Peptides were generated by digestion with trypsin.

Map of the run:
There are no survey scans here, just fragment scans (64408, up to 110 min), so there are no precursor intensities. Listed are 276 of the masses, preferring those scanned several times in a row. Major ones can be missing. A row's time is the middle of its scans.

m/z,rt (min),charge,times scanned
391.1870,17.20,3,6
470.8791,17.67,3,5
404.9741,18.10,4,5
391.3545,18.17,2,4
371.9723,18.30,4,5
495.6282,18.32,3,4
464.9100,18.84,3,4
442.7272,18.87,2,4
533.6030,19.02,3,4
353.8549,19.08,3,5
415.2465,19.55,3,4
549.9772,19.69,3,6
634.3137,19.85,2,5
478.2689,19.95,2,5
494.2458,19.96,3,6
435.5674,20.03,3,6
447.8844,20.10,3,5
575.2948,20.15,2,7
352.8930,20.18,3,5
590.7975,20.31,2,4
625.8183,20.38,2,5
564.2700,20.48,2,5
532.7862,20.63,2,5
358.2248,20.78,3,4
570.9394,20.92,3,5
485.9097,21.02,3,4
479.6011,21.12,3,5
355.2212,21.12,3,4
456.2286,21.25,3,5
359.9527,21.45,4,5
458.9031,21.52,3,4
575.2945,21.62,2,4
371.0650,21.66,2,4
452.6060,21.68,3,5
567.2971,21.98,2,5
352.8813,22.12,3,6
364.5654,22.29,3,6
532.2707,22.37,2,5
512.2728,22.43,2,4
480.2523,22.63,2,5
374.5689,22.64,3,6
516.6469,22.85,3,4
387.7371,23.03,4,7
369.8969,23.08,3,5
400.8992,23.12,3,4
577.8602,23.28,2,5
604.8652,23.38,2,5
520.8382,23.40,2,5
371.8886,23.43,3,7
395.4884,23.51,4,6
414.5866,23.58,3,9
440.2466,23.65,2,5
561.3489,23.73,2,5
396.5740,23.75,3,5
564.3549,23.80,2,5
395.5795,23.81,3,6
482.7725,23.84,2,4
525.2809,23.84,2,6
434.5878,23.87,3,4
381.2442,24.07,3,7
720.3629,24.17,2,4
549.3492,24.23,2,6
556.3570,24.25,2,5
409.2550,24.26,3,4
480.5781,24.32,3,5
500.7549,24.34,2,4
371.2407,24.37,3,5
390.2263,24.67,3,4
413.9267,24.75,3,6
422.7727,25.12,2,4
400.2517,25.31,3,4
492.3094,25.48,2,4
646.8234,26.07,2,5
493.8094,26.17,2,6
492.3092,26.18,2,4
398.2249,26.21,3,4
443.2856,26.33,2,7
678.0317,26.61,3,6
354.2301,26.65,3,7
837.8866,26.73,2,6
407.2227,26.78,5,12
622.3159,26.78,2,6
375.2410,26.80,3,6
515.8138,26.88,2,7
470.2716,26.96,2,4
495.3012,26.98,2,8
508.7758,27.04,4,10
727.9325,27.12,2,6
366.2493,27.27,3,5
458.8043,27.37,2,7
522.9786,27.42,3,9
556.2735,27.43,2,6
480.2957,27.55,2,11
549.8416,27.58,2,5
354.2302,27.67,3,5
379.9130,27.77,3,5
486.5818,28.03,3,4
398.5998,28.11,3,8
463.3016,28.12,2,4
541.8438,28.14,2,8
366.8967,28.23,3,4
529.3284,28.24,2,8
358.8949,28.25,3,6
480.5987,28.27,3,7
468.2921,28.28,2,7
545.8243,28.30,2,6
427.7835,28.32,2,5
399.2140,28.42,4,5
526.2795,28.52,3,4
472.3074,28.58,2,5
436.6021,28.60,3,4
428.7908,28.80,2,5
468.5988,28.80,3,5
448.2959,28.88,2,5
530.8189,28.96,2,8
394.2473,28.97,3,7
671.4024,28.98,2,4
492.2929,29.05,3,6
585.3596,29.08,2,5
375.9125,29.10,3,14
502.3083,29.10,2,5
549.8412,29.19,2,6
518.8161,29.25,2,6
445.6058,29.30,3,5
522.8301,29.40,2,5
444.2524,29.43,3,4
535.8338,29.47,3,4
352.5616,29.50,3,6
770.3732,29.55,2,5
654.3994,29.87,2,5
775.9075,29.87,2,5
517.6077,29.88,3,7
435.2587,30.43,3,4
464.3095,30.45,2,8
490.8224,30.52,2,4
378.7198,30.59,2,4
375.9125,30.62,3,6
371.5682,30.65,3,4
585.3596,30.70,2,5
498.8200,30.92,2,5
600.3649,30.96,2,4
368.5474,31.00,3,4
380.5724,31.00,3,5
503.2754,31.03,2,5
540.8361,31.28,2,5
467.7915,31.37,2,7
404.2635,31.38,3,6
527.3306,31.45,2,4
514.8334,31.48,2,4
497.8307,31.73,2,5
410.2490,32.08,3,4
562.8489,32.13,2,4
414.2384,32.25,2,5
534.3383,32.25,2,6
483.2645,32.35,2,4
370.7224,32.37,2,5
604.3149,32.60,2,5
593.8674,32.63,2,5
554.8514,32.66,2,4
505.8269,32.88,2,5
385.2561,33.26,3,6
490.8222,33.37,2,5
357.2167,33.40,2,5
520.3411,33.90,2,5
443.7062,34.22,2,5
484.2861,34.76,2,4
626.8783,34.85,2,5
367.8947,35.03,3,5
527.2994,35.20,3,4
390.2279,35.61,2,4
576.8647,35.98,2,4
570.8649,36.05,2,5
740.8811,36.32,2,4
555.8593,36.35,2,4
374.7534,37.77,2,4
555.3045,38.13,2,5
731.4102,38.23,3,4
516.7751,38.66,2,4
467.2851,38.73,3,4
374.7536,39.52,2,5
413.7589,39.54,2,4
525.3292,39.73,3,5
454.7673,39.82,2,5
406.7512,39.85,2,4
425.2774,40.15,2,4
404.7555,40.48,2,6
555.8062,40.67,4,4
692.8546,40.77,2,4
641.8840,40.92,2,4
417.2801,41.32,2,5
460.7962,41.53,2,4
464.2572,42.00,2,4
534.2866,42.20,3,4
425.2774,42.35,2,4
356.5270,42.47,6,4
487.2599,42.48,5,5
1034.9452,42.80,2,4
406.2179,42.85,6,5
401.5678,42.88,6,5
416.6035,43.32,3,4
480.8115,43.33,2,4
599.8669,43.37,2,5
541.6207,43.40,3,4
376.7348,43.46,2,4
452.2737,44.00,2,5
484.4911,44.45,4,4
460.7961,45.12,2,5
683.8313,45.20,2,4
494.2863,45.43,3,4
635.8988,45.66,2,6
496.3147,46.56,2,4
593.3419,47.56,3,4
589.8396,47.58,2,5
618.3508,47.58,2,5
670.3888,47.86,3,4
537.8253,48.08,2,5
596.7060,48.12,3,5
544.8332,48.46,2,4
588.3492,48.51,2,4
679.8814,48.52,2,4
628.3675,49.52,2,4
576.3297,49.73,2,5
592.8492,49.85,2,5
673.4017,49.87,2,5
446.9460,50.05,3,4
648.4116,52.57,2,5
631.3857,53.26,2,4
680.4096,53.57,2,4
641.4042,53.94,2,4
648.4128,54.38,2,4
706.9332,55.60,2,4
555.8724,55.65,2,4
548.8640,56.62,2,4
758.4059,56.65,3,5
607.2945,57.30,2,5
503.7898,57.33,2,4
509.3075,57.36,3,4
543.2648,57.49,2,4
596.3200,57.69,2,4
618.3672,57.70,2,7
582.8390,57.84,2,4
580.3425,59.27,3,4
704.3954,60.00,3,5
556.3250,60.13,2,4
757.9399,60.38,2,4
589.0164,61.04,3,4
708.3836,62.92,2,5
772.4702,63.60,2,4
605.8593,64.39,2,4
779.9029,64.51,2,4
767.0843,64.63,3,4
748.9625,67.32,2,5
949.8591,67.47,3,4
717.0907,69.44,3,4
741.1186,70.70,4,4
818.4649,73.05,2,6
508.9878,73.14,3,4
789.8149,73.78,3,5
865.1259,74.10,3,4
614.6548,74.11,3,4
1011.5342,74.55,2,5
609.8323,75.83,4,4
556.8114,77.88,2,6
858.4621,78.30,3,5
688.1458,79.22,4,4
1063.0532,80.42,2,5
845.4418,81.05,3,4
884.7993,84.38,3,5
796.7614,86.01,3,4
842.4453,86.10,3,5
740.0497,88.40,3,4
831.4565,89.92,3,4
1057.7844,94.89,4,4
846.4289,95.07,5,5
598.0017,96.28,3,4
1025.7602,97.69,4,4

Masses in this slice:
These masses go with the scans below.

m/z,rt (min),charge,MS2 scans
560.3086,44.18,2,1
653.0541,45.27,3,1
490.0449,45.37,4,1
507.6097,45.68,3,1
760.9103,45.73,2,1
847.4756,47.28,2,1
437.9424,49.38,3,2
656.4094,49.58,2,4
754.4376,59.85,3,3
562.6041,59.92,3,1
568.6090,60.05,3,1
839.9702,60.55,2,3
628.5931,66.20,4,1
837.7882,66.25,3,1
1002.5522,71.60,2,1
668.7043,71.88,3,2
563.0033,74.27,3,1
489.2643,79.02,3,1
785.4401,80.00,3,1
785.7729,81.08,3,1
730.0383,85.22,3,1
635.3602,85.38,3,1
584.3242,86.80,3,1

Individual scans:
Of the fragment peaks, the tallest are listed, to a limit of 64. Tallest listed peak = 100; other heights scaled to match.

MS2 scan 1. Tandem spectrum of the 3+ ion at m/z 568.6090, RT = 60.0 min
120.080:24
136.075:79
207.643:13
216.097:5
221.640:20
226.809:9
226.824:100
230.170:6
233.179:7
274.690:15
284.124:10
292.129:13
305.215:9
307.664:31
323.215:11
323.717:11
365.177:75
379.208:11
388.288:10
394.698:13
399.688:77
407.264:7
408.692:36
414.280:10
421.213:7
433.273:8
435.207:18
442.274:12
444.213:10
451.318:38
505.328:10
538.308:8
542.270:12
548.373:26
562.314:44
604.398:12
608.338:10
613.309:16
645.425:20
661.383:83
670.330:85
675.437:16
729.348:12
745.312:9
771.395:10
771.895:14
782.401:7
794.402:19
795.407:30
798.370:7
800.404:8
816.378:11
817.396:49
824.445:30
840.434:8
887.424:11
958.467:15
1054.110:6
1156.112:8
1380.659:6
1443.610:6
Peak labels: y3 = 379.208; y4 = 542.270; y5 = 613.309; y6 = 670.330; y7 = 817.396; b1 = 442.274; b1 2+ = 221.640; b3 2+ = 307.664; b4 = 729.348; b4 2+ = 365.177; b5 = 816.378; b5 2+ = 408.692; b6 = 887.424; b6 2+ = 444.213; b5-H2O = 798.370; b5-H2O 2+ = 399.688; b6-H2O 2+ = 435.207; a1 = 414.280; int(GAY) = 292.129; F immonium = 120.080; Y immonium = 136.075; tag ion = 305.215
Rank 1: (+304.21)-HGDDSAFGAYFGR (0.99)

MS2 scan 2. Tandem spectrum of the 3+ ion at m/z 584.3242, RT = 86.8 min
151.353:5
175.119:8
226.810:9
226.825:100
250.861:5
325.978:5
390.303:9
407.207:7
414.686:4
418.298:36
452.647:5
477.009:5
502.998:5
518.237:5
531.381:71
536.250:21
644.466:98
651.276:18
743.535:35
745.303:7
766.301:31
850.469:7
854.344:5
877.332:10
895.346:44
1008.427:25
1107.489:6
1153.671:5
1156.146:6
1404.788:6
Peak labels: y1 = 175.119; y3 = 407.207; y4 = 536.250; y5 = 651.276; y6 = 766.301; y7 = 895.346; y8 = 1008.427; y9 = 1107.489; b1 = 418.298; b2 = 531.381; b3 = 644.466; b4 = 743.535; y4-H2O = 518.237; y7-H2O = 877.332; a1 = 390.303
Rank 1: (+304.21)-IILVIEDDETMR (0.99)

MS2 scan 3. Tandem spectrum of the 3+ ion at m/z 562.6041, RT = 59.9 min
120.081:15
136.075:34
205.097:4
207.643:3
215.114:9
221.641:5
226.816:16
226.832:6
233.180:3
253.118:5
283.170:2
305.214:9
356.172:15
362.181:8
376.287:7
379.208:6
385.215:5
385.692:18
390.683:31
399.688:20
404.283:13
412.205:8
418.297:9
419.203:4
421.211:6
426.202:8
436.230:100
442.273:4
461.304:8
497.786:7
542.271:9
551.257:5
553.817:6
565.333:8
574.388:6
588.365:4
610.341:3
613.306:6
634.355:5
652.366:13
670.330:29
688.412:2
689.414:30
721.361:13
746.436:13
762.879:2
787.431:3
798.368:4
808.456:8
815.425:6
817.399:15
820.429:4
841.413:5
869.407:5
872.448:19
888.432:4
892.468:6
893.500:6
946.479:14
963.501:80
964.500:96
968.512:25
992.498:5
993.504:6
Peak labels: y3 = 379.208; y4 = 542.271; y5 = 613.306; y6 = 670.330; y7 = 817.399; y8 = 888.432; b1 = 442.273; b1 2+ = 221.641; b4 2+ = 356.172; b5 = 798.368; b5 2+ = 399.688; b6 = 869.407; y2-NH3 = 215.114; y3-NH3 = 362.181; b5-H2O 2+ = 390.683; b6-H2O 2+ = 426.202; a6 = 841.413; F immonium = 120.081; Y immonium = 136.075; tag ion = 305.214
Rank 1: (+304.21)-HGD(-18.01)DSAFGAYFGR (0.50) / (+304.21)-HGDD(-18.01)SAFGAYFGR (0.40)
These differ only in where the modification sits.

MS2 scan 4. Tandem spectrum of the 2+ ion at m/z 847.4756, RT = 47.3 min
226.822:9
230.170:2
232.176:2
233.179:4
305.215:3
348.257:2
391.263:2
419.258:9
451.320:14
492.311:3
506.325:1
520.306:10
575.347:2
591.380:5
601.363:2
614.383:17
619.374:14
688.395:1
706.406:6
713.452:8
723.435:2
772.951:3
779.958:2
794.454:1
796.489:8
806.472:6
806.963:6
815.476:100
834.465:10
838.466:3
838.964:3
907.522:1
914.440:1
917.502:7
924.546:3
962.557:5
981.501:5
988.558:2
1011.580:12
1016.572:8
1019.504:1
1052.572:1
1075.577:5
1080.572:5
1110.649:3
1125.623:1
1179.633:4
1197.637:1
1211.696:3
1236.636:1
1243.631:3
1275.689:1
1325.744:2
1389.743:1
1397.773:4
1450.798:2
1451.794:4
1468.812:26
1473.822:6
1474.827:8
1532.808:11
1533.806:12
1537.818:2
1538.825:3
Peak labels: y1 = 451.320; y2 = 614.383; y3 = 713.452; y6 = 1075.577; y8 = 1275.689; b1 = 419.258; b2 = 520.306; b3 = 619.374; b4 = 706.406; b5 = 834.465; b6 = 981.501; b7 = 1080.572; b8 = 1243.631; y4-CH4SO = 796.489; y5-CH4SO = 924.546; y6-CH4SO = 1011.580; y7-CH4SO = 1110.649; y8-CH4SO = 1211.696; b3-H2O = 601.363; b4-H2O = 688.395; b6-CH4SO = 917.502; b7-CH4SO = 1016.572; b8-CH4SO = 1179.633; a1 = 391.263; a2 = 492.311; a3 = 591.380; a5 = 806.472; a7 = 1052.572; p-CH4SO 2+ = 815.476; p-H2O 2+ = 838.466; p-NH3 2+ = 838.964; tag ion = 305.215
Rank 1: (+304.21)-NTVSQM(+15.99)VYK(+304.21) (0.99)

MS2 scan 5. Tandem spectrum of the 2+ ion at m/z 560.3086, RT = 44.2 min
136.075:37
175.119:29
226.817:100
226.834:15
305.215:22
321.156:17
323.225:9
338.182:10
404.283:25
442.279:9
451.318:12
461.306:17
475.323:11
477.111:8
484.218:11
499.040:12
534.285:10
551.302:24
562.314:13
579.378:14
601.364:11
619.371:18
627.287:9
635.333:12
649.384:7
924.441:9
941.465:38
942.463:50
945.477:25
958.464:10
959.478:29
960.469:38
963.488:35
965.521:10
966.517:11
Peak labels: none made
Rank 1: not identified

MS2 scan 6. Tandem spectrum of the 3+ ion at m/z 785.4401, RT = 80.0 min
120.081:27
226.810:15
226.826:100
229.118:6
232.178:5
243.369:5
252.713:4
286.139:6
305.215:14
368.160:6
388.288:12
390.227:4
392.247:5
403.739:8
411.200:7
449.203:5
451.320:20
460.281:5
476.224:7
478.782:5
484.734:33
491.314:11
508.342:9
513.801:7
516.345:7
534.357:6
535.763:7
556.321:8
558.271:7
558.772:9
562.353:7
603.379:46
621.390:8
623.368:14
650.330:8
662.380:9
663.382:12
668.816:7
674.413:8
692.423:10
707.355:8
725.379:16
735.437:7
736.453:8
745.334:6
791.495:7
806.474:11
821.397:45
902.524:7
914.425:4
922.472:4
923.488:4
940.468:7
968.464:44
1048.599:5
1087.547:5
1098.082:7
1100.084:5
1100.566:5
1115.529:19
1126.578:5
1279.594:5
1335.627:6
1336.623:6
Peak labels: y1 = 451.320; y2 = 508.342; b1 = 392.247; b2 = 491.314; b4 = 735.437; b5 = 806.474; b7 = 1048.599; F immonium = 120.081; tag ion = 305.215
Rank 1: (+304.21)-SVPFALESENAVALNGK(+304.21) (0.90)

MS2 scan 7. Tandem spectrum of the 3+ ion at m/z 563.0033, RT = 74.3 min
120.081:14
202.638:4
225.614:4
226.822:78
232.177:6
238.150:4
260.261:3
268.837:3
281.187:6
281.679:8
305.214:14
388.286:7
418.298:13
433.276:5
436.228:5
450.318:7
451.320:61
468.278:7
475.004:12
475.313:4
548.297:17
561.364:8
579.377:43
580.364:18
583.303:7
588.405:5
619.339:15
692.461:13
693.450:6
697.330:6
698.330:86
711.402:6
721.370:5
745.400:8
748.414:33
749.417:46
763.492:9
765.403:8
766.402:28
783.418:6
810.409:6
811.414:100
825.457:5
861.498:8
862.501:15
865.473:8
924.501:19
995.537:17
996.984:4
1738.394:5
Peak labels: y1 = 451.320; y2 = 579.377; y3 = 692.461; y4 = 763.492; b1 = 468.278; b2 = 583.303; b3 = 698.330; b4 = 811.414; b5 = 924.501; b6 = 995.537; y2-H2O = 561.364; y2-NH3 2+ = 281.679; a4 = 783.418; tag ion = 305.214
Rank 1: (+304.21)-YDDLIAIQK(+304.21) (0.99)
Looks chimeric with: (+304.21)-QDAFVMIEK(+304.21) (3+, m/z 563.66): b2 = 548.297; y2 = 580.364; b3 = 619.339; y3 = 693.450; b4 = 766.402; b5 = 865.473

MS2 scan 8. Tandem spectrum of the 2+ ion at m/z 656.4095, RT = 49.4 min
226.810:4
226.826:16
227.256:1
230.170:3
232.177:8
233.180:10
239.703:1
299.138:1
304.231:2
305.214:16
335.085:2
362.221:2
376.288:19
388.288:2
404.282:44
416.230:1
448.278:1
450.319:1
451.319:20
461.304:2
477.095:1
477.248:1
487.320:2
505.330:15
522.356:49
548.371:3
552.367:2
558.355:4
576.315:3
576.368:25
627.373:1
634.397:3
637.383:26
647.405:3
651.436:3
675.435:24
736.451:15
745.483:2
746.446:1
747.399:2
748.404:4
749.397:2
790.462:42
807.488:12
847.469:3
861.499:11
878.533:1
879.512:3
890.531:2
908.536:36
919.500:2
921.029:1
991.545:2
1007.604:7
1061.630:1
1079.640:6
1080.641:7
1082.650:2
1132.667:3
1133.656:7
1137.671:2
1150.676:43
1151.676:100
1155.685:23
Peak labels: y1 = 451.319; y2 = 522.356; y3 = 637.383; y4 = 736.451; y5 = 807.488; y6 = 908.536; b1 = 404.282; b2 = 505.330; b3 = 576.368; b4 = 675.435; b5 = 790.462; b6 = 861.499; y6-H2O = 890.531; b2-H2O = 487.320; b3-H2O = 558.355; a1 = 376.288; a3 = 548.371; p-H2O 2+ = 647.405; tag ion = 305.214
Rank 1: (+304.21)-VTAVDAK(+304.21) (0.99)

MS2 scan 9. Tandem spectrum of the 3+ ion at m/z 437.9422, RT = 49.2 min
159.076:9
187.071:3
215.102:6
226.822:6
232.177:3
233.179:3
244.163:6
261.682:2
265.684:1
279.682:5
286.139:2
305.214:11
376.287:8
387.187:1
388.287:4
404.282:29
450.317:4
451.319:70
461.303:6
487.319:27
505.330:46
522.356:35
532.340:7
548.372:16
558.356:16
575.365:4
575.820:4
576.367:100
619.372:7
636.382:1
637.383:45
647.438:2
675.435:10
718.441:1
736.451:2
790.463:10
Same neutral mass as scan 8, at another charge and at about the same time. Shared peaks include that scan's b2, b3, b4, b5, y1, y2, y3 and y4.
Peak labels: y1 = 451.319; y2 = 522.356; y2 2+ = 261.682; y3 = 637.383; y4 = 736.451; b1 = 404.282; b2 = 505.330; b3 = 576.367; b4 = 675.435; b5 = 790.463; y3-H2O = 619.372; y4-H2O = 718.441; b2-H2O = 487.319; b3-H2O = 558.356; a1 = 376.287; a3 = 548.372; a4 = 647.438; int(DA-CO) = 159.076; int(DA) = 187.071; int(VD) = 215.102; int(AVD) = 286.139; int(TAVD) = 387.187; tag ion = 305.214
Rank 1: (+304.21)-VTAVDAK(+304.21) (0.99)

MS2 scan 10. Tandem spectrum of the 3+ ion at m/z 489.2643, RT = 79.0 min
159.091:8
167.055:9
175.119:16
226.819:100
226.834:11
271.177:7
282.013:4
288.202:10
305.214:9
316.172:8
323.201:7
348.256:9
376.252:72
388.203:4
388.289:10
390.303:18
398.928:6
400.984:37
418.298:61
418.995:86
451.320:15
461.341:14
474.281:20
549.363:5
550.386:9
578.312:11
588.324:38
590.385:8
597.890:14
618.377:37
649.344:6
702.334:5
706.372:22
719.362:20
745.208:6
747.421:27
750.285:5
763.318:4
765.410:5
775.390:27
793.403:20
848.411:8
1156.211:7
Peak labels: y1 = 175.119; y2 = 288.202; y3 = 474.281; y4 = 588.324; y5 = 719.362; y6 = 848.411; b1 = 418.298; b3 = 618.377; b4 = 747.421; y2-NH3 = 271.177; y5-NH3 = 702.334; a1 = 390.303; a2 = 461.341; a3 = 590.385; W immonium = 159.091; tag ion = 305.214
Rank 1: (+304.21)-LAEEMNWIR (0.99)

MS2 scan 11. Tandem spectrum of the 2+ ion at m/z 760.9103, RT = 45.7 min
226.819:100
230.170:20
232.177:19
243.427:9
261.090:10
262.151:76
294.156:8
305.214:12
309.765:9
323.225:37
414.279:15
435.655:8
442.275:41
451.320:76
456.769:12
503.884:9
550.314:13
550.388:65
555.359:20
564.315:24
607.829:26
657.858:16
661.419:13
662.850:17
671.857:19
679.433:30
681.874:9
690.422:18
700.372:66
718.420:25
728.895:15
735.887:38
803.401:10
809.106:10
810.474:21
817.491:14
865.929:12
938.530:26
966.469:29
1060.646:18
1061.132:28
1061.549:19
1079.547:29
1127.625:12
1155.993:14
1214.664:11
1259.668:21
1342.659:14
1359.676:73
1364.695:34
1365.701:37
Peak labels: y2 = 262.151; y8 = 803.401; y9 = 966.469; y10 = 1079.547; b1 = 442.275; b2 = 555.359; b3 = 718.420; b4 = 817.491; b9 = 1259.668; y10-H2O = 1061.549; b8-NH3 = 1127.625; b8-NH3 2+ = 564.315; a1 = 414.279; a3 = 690.422; tag ion = 305.214
Rank 1: (+304.21)-HLYVGNVGDSR (0.99)

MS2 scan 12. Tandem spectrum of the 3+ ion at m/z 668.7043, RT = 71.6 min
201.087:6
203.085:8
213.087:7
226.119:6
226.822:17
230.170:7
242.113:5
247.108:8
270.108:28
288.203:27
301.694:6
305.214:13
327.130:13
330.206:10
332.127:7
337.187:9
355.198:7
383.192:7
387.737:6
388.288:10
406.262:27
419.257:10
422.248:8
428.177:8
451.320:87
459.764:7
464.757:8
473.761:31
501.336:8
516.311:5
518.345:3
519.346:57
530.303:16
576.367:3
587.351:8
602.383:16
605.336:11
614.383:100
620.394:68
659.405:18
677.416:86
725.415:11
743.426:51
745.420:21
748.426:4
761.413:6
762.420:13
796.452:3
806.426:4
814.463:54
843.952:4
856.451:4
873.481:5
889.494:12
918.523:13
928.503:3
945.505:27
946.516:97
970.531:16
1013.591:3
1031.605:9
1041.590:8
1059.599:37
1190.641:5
Peak labels: y1 = 451.320; y2 = 614.383; y3 = 743.426; y4 = 814.463; y5 = 945.505; b1 = 406.262; b2 = 519.346; b3 = 620.394; b4 = 677.416; b6 = 889.494; b7 = 946.516; b8 = 1059.599; b9 = 1190.641; y3-H2O = 725.415; y4-H2O = 796.452; b2-H2O = 501.336; b3-H2O = 602.383; b4-H2O = 659.405; b7-H2O = 928.503; b8-H2O = 1041.590; a7 = 918.523; a8 = 1031.605; int(AE) = 201.087; int(MA) = 203.085; int(PN(+0.98)) = 213.087; int(GPN(+0.98)) = 270.108; int(GPN(+0.98)G) = 327.130; int(MAE) = 332.127; int(PN(+0.98)GL) = 383.192; tag ion = 305.214
Rank 1: (+304.21)-TITGPN(+0.98)GLMAEYK(+304.21) (0.99)

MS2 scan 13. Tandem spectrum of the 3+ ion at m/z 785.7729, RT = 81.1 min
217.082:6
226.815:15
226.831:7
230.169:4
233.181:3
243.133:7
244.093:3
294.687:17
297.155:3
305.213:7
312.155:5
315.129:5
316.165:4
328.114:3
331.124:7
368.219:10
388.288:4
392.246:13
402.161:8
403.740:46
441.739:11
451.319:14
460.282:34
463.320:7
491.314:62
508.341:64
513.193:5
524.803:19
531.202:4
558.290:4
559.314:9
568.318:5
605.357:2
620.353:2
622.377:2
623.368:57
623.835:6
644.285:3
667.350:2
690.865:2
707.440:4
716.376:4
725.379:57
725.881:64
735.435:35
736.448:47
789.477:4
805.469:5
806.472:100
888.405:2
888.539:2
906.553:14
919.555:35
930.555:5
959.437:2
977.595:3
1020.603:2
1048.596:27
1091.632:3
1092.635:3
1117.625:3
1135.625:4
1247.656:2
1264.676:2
Relative to scan 6, the neutral mass is about 1.00 Da heavier. Recurring here: that scan's b1, b2, b4, b5, b7, y1 and y2.
Peak labels: y1 = 451.319; y2 = 508.341; y3 = 623.368; y4 = 736.448; y6 = 906.553; y7 = 977.595; y8 = 1091.632; b1 = 392.246; b2 = 491.314; b4 = 735.435; b5 = 806.472; b6 = 919.555; b7 = 1048.596; b8 = 1135.625; b9 = 1264.676; y3-H2O = 605.357; b8-H2O = 1117.625; a2 = 463.320; a4 = 707.440; a7 = 1020.603; int(ES) = 217.082; int(LE) = 243.133; int(EN) = 244.093; int(ENA) = 315.129; int(PFA) = 316.165; int(SEN) = 331.124; int(SENA) = 402.161; int(PFALE) = 558.290; tag ion = 305.213; y8 M+1 = 1092.635
Rank 1: (+304.21)-SVPFALESENAVALN(+0.98)GK(+304.21) (0.99)

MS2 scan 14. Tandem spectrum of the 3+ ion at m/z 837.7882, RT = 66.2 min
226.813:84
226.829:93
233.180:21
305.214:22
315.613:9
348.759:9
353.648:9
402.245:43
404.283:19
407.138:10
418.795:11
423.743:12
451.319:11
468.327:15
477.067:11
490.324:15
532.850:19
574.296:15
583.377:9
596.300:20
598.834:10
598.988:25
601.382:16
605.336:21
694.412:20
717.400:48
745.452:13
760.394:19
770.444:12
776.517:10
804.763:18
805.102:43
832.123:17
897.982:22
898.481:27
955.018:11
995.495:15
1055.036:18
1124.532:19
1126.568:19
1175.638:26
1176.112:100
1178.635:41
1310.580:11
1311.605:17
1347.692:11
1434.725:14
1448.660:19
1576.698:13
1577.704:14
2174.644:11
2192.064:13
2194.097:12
Peak labels: y6 = 717.400; y8 = 995.495; y9 = 1124.532; y11 = 1310.580; y13 = 1576.698; b1 = 404.283; b2 2+ = 418.795; b3 2+ = 468.327; b4 2+ = 532.850; b5 2+ = 601.382; b7 2+ = 694.412; b10 2+ = 897.982; p-NH3 3+ = 832.123; tag ion = 305.214; b10 2+ M+1 = 898.481; y13 M+1 = 1577.704
Rank 1: (+304.21)-VK(+304.21)VEHADEYDLWGSRV (0.99)

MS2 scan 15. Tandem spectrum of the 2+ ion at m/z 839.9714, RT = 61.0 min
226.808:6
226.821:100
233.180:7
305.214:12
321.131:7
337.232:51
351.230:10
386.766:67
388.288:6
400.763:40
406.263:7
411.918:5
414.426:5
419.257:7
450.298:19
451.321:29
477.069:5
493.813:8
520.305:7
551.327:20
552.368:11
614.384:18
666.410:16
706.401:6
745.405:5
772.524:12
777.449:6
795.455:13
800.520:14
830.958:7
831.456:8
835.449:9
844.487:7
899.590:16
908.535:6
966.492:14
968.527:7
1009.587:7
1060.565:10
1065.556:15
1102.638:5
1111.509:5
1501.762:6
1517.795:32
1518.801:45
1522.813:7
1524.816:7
Compared with scan 4, the neutral mass is about 15.01 Da lighter. Shared peaks include that scan's b1, b2, b4, y1 and y2. Shifted by that mass: scan 4's b6 to 966.492, b7 to 1065.556, y6 to 1060.565.
Peak labels: y1 = 451.321; y2 = 614.384; y4 = 844.487; y6 = 1060.565; b1 = 419.257; b2 = 520.305; b4 = 706.401; b5 = 835.449; b6 = 966.492; b7 = 1065.556; p-H2O 2+ = 830.958; p-NH3 2+ = 831.456; tag ion = 305.214
Rank 1: (+304.21)-NTVSQ(+0.98)MVYK(+304.21) (0.99)

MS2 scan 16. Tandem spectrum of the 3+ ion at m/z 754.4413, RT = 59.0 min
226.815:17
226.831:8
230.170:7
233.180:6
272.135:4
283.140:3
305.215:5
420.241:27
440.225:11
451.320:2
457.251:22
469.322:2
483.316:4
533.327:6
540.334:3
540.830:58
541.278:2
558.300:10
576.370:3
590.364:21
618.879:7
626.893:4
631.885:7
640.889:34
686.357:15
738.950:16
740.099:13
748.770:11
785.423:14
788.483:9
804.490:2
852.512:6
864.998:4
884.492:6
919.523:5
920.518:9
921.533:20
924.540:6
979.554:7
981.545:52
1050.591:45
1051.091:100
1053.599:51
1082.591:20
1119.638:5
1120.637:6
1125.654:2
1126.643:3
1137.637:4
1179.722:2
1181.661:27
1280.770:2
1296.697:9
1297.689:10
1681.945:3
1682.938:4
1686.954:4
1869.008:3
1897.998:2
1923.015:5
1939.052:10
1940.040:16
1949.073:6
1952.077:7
Peak labels: y4 = 457.251; y5 = 558.300; y6 = 686.357; y7 = 785.423; y8 = 884.492; y9 = 981.545; y10 = 1082.591; y11 = 1181.661; y12 = 1296.697; y13 2+ = 864.998; y14 2+ = 921.533; b1 = 420.241; b2 = 533.327; b3 2+ = 483.316; b4 2+ = 540.830; b5 = 1179.722; b5 2+ = 590.364; b6 = 1280.770; b6 2+ = 640.889; b8 2+ = 738.950; b9 2+ = 788.483; b10 2+ = 852.512; y2-NH3 = 272.135; y4-NH3 = 440.225; y5-NH3 = 541.278; b6-H2O 2+ = 631.885; p-NH3 3+ = 748.770; int(PAN) = 283.140; tag ion = 305.215
Rank 1: (+304.21)-DIK(+304.21)DVTPVVQTPANR (0.99)

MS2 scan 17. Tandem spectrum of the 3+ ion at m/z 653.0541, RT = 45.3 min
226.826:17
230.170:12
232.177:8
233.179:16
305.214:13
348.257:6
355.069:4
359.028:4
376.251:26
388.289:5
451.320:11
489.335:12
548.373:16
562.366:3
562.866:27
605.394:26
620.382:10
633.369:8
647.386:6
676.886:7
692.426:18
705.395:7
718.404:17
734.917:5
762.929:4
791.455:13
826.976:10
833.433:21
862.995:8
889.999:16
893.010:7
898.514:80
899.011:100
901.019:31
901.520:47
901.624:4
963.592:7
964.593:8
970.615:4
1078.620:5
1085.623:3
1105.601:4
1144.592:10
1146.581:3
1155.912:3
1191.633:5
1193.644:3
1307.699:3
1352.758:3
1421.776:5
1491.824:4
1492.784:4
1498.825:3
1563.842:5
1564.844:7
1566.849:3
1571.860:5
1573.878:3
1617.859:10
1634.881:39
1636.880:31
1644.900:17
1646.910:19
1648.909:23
Peak labels: y1 = 451.320; y2 = 548.373; y3 = 605.394; y4 = 692.426; y5 2+ = 562.866; y6 2+ = 620.382; y8 2+ = 734.917; y9 2+ = 791.455; b1 = 376.251; b2 = 489.335; b4 = 718.404; b5 = 833.433; b6 2+ = 633.369; b7 = 1352.758; b7 2+ = 676.886; b8 2+ = 705.395; a1 = 348.257; p-NH3 3+ = 647.386; tag ion = 305.214
Rank 1: (+304.21)-ALNDDK(+304.21)SGPK(+304.21) (0.99)

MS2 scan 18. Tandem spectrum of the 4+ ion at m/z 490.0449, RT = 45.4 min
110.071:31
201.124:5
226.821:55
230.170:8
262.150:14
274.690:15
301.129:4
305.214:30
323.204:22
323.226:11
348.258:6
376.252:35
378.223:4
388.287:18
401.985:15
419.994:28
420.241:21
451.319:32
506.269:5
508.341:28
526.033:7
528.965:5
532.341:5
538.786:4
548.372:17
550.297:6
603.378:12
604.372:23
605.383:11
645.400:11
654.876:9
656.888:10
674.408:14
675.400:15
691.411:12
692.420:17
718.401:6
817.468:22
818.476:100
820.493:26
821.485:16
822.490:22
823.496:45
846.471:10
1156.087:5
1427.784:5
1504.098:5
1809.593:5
The same neutral mass as scan 17, at another charge and at about the same time. Shared peaks include scan 17's b1, b4, y1, y2 and y4.
Peak labels: y1 = 451.319; y2 = 548.372; y2 2+ = 274.690; y4 = 692.420; b1 = 376.252; b3 = 603.378; b4 = 718.401; y4-H2O = 674.408; y4-NH3 = 675.400; a1 = 348.258; tag ion = 305.214
Rank 1: (+304.21)-ALNDDK(+304.21)SGPK(+304.21) (0.99)

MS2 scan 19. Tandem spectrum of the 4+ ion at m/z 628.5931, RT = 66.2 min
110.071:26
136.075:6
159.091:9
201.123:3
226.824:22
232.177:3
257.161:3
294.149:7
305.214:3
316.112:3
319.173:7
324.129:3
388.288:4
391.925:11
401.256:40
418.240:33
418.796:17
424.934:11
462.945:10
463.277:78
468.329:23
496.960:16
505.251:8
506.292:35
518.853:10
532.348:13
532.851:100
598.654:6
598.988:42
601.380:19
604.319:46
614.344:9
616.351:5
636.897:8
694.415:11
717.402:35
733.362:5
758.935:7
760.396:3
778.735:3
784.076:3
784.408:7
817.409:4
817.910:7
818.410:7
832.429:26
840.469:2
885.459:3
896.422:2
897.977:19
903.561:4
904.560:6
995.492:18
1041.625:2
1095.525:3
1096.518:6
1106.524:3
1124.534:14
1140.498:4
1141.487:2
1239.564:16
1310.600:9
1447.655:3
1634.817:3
The same neutral mass as scan 14, in a different charge state and at about the same time. Shared peaks include that scan's b4 2+, b5 2+, b7 2+, b10 2+, y6, y8, y9 and y11.
Peak labels: y4 = 418.240; y5 = 604.319; y6 = 717.402; y7 = 832.429; y8 = 995.492; y9 = 1124.534; y10 = 1239.564; y11 = 1310.600; y12 = 1447.655; b2 2+ = 418.796; b3 2+ = 468.329; b4 2+ = 532.851; b5 2+ = 601.380; b5 3+ = 401.256; b6 2+ = 636.897; b6 3+ = 424.934; b7 2+ = 694.415; b7 3+ = 463.277; b8 2+ = 758.935; b8 3+ = 506.292; b9 2+ = 840.469; b10 2+ = 897.977; b10 3+ = 598.988; y2-NH3 = 257.161; y5-NH3 2+ = 294.149; y9-H2O = 1106.524; int(ADE) = 316.112; int(HAD) = 324.129; H immonium = 110.071; Y immonium = 136.075; W immonium = 159.091; tag ion = 305.214
Rank 1: (+304.21)-VK(+304.21)VEHADEYDLWGSRV (0.99)

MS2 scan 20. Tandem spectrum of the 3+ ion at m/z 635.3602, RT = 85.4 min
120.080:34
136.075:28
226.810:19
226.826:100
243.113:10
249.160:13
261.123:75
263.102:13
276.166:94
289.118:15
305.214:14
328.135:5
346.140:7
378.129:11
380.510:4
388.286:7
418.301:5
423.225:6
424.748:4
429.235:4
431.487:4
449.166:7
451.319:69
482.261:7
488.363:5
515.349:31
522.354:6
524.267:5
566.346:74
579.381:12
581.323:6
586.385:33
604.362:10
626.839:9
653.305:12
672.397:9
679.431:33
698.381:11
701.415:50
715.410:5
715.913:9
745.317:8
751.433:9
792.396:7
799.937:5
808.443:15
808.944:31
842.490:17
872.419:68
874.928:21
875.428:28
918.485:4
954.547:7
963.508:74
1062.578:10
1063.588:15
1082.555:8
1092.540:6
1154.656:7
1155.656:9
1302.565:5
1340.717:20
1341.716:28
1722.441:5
Peak labels: y1 = 451.319; y2 = 566.346; y3 = 679.431; y4 = 842.490; b2 = 515.349; b3 = 586.385; b4 = 701.415; b6 = 963.508; b7 = 1062.578; int(DFD) = 378.129; int(ADFD) = 449.166; F immonium = 120.080; Y immonium = 136.075; tag ion = 305.214
Rank 1: (+304.21)-PIADFDVYIDK(+304.21) (0.99)

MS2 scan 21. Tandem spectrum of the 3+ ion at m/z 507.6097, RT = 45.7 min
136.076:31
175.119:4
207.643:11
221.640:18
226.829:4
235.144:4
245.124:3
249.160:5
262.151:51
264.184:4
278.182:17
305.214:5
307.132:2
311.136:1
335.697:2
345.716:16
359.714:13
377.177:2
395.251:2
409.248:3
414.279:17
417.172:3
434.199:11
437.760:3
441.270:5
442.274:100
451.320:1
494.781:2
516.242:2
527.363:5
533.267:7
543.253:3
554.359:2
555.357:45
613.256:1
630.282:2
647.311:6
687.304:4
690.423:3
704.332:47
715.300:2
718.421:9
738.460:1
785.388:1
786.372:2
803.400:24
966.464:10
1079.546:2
Same neutral mass as scan 11, at another charge and at about the same time. Recurring here: that scan's b1, b2, b3, y2, y8, y9 and y10.
Peak labels: y1 = 175.119; y2 = 262.151; y3 = 377.177; y4 = 434.199; y5 = 533.267; y6 = 647.311; y7 = 704.332; y8 = 803.400; y9 = 966.464; y10 = 1079.546; b1 = 442.274; b1 2+ = 221.640; b2 = 555.357; b2 2+ = 278.182; b3 = 718.421; b3 2+ = 359.714; b4 2+ = 409.248; b5 2+ = 437.760; b6 2+ = 494.781; y2-NH3 = 245.124; y4-NH3 = 417.172; y5-NH3 = 516.242; y6-NH3 = 630.282; y7-NH3 = 687.304; y8-H2O = 785.388; y8-NH3 = 786.372; a1 = 414.279; a2 = 527.363; a3 = 690.423; Y immonium = 136.076; tag ion = 305.214
Rank 1: (+304.21)-HLYVGNVGDSR (0.99)

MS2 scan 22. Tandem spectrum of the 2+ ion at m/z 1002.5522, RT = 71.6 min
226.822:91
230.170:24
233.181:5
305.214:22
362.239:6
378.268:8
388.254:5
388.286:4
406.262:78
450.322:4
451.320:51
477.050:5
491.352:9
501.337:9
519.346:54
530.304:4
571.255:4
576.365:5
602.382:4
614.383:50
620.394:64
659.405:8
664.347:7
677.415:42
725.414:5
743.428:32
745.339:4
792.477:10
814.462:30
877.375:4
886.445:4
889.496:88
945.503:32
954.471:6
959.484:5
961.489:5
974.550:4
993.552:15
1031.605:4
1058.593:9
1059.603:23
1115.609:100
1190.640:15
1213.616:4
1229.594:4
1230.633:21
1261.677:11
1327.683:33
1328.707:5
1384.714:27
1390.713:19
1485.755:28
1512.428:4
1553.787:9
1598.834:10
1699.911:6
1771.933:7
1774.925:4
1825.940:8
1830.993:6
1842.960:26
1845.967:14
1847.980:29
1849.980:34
Same neutral mass as scan 12, at another charge and at about the same time. Recurring here: that scan's b6, b8, b9, y1, y2, y3, y4 and y5.
Peak labels: y1 = 451.320; y2 = 614.383; y3 = 743.428; y4 = 814.462; y5 = 945.503; y6 = 1058.593; y7 = 1115.609; y8 = 1230.633; y9 = 1327.683; y9 2+ = 664.347; y10 = 1384.714; y11 = 1485.755; y12 = 1598.834; b1 = 406.262; b2 = 519.346; b3 = 620.394; b4 = 677.415; b6 = 889.496; b8 = 1059.603; b9 = 1190.640; b10 = 1261.677; b11 = 1390.713; b12 = 1553.787; y3-H2O = 725.414; y8-NH3 = 1213.616; b2-H2O = 501.337; b3-H2O = 602.382; b4-H2O = 659.405; a1 = 378.268; a2 = 491.352; a8 = 1031.605; p-H2O 2+ = 993.552; tag ion = 305.214
Rank 1: (+304.21)-TITGPN(+0.98)GLMAEYK(+304.21) (0.99)

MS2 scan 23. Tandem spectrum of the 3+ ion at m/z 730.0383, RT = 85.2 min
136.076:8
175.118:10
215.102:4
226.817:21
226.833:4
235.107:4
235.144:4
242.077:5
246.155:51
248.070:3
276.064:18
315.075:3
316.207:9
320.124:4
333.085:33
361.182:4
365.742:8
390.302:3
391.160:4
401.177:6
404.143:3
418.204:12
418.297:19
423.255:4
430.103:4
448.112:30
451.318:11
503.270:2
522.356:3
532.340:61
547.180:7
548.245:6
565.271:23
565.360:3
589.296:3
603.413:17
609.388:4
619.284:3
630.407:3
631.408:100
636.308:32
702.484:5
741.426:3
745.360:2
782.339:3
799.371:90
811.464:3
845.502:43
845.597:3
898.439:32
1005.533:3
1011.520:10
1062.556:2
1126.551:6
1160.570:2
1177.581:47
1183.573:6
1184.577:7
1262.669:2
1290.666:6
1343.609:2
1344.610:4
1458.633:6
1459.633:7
Peak labels: y1 = 175.118; y2 = 246.155; y3 = 361.182; y4 = 418.204; y5 = 565.271; y6 = 636.308; y7 = 799.371; y8 = 898.439; y9 = 1011.520; y10 = 1126.551; y11 = 1183.573; y12 = 1343.609; y13 = 1458.633; b1 = 418.297; b2 = 532.340; b3 = 631.408; b5 = 845.502; b6 = 1005.533; b7 = 1062.556; b8 = 1177.581; b9 = 1290.666; y4-NH3 = 401.177; y5-NH3 = 548.245; y6-NH3 = 619.284; y7-NH3 = 782.339; a1 = 390.302; a3 = 603.413; a9 = 1262.669; int(VD) = 215.102; int(YA) = 235.107; int(DC(+57.02)-CO) = 248.070; int(DC(+57.02)) = 276.064; int(FGD) = 320.124; int(DC(+57.02)G) = 333.085; int(AFGD) = 391.160; int(DC(+57.02)GD) = 448.112; Y immonium = 136.076; y11 M+1 = 1184.577; y13 M+1 = 1459.633
Rank 1: (+304.21)-LNVVDC(+57.02)GDLVYAFGDAR (0.99)

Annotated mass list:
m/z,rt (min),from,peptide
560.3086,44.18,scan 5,unassigned
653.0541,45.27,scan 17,(+304.21)-ALNDDK(+304.21)SGPK(+304.21)
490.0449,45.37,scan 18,(+304.21)-ALNDDK(+304.21)SGPK(+304.21)
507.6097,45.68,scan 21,(+304.21)-HLYVGNVGDSR
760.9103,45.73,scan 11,(+304.21)-HLYVGNVGDSR
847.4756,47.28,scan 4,(+304.21)-NTVSQM(+15.99)VYK(+304.21)
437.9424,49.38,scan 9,(+304.21)-VTAVDAK(+304.21)
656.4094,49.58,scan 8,(+304.21)-VTAVDAK(+304.21)
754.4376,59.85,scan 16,(+304.21)-DIK(+304.21)DVTPVVQTPANR
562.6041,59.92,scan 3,(+304.21)-HGD(-18.01)DSAFGAYFGR (site uncertain)
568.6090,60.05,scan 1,(+304.21)-HGDDSAFGAYFGR
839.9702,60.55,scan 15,(+304.21)-NTVSQ(+0.98)MVYK(+304.21)
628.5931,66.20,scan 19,(+304.21)-VK(+304.21)VEHADEYDLWGSRV
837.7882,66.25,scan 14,(+304.21)-VK(+304.21)VEHADEYDLWGSRV
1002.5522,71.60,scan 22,(+304.21)-TITGPN(+0.98)GLMAEYK(+304.21)
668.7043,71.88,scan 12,(+304.21)-TITGPN(+0.98)GLMAEYK(+304.21)
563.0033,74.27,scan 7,(+304.21)-YDDLIAIQK(+304.21)
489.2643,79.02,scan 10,(+304.21)-LAEEMNWIR
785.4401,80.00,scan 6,(+304.21)-SVPFALESENAVALNGK(+304.21)
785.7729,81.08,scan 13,(+304.21)-SVPFALESENAVALN(+0.98)GK(+304.21)
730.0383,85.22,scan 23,(+304.21)-LNVVDC(+57.02)GDLVYAFGDAR
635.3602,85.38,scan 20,(+304.21)-PIADFDVYIDK(+304.21)
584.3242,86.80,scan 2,(+304.21)-IILVIEDDETMR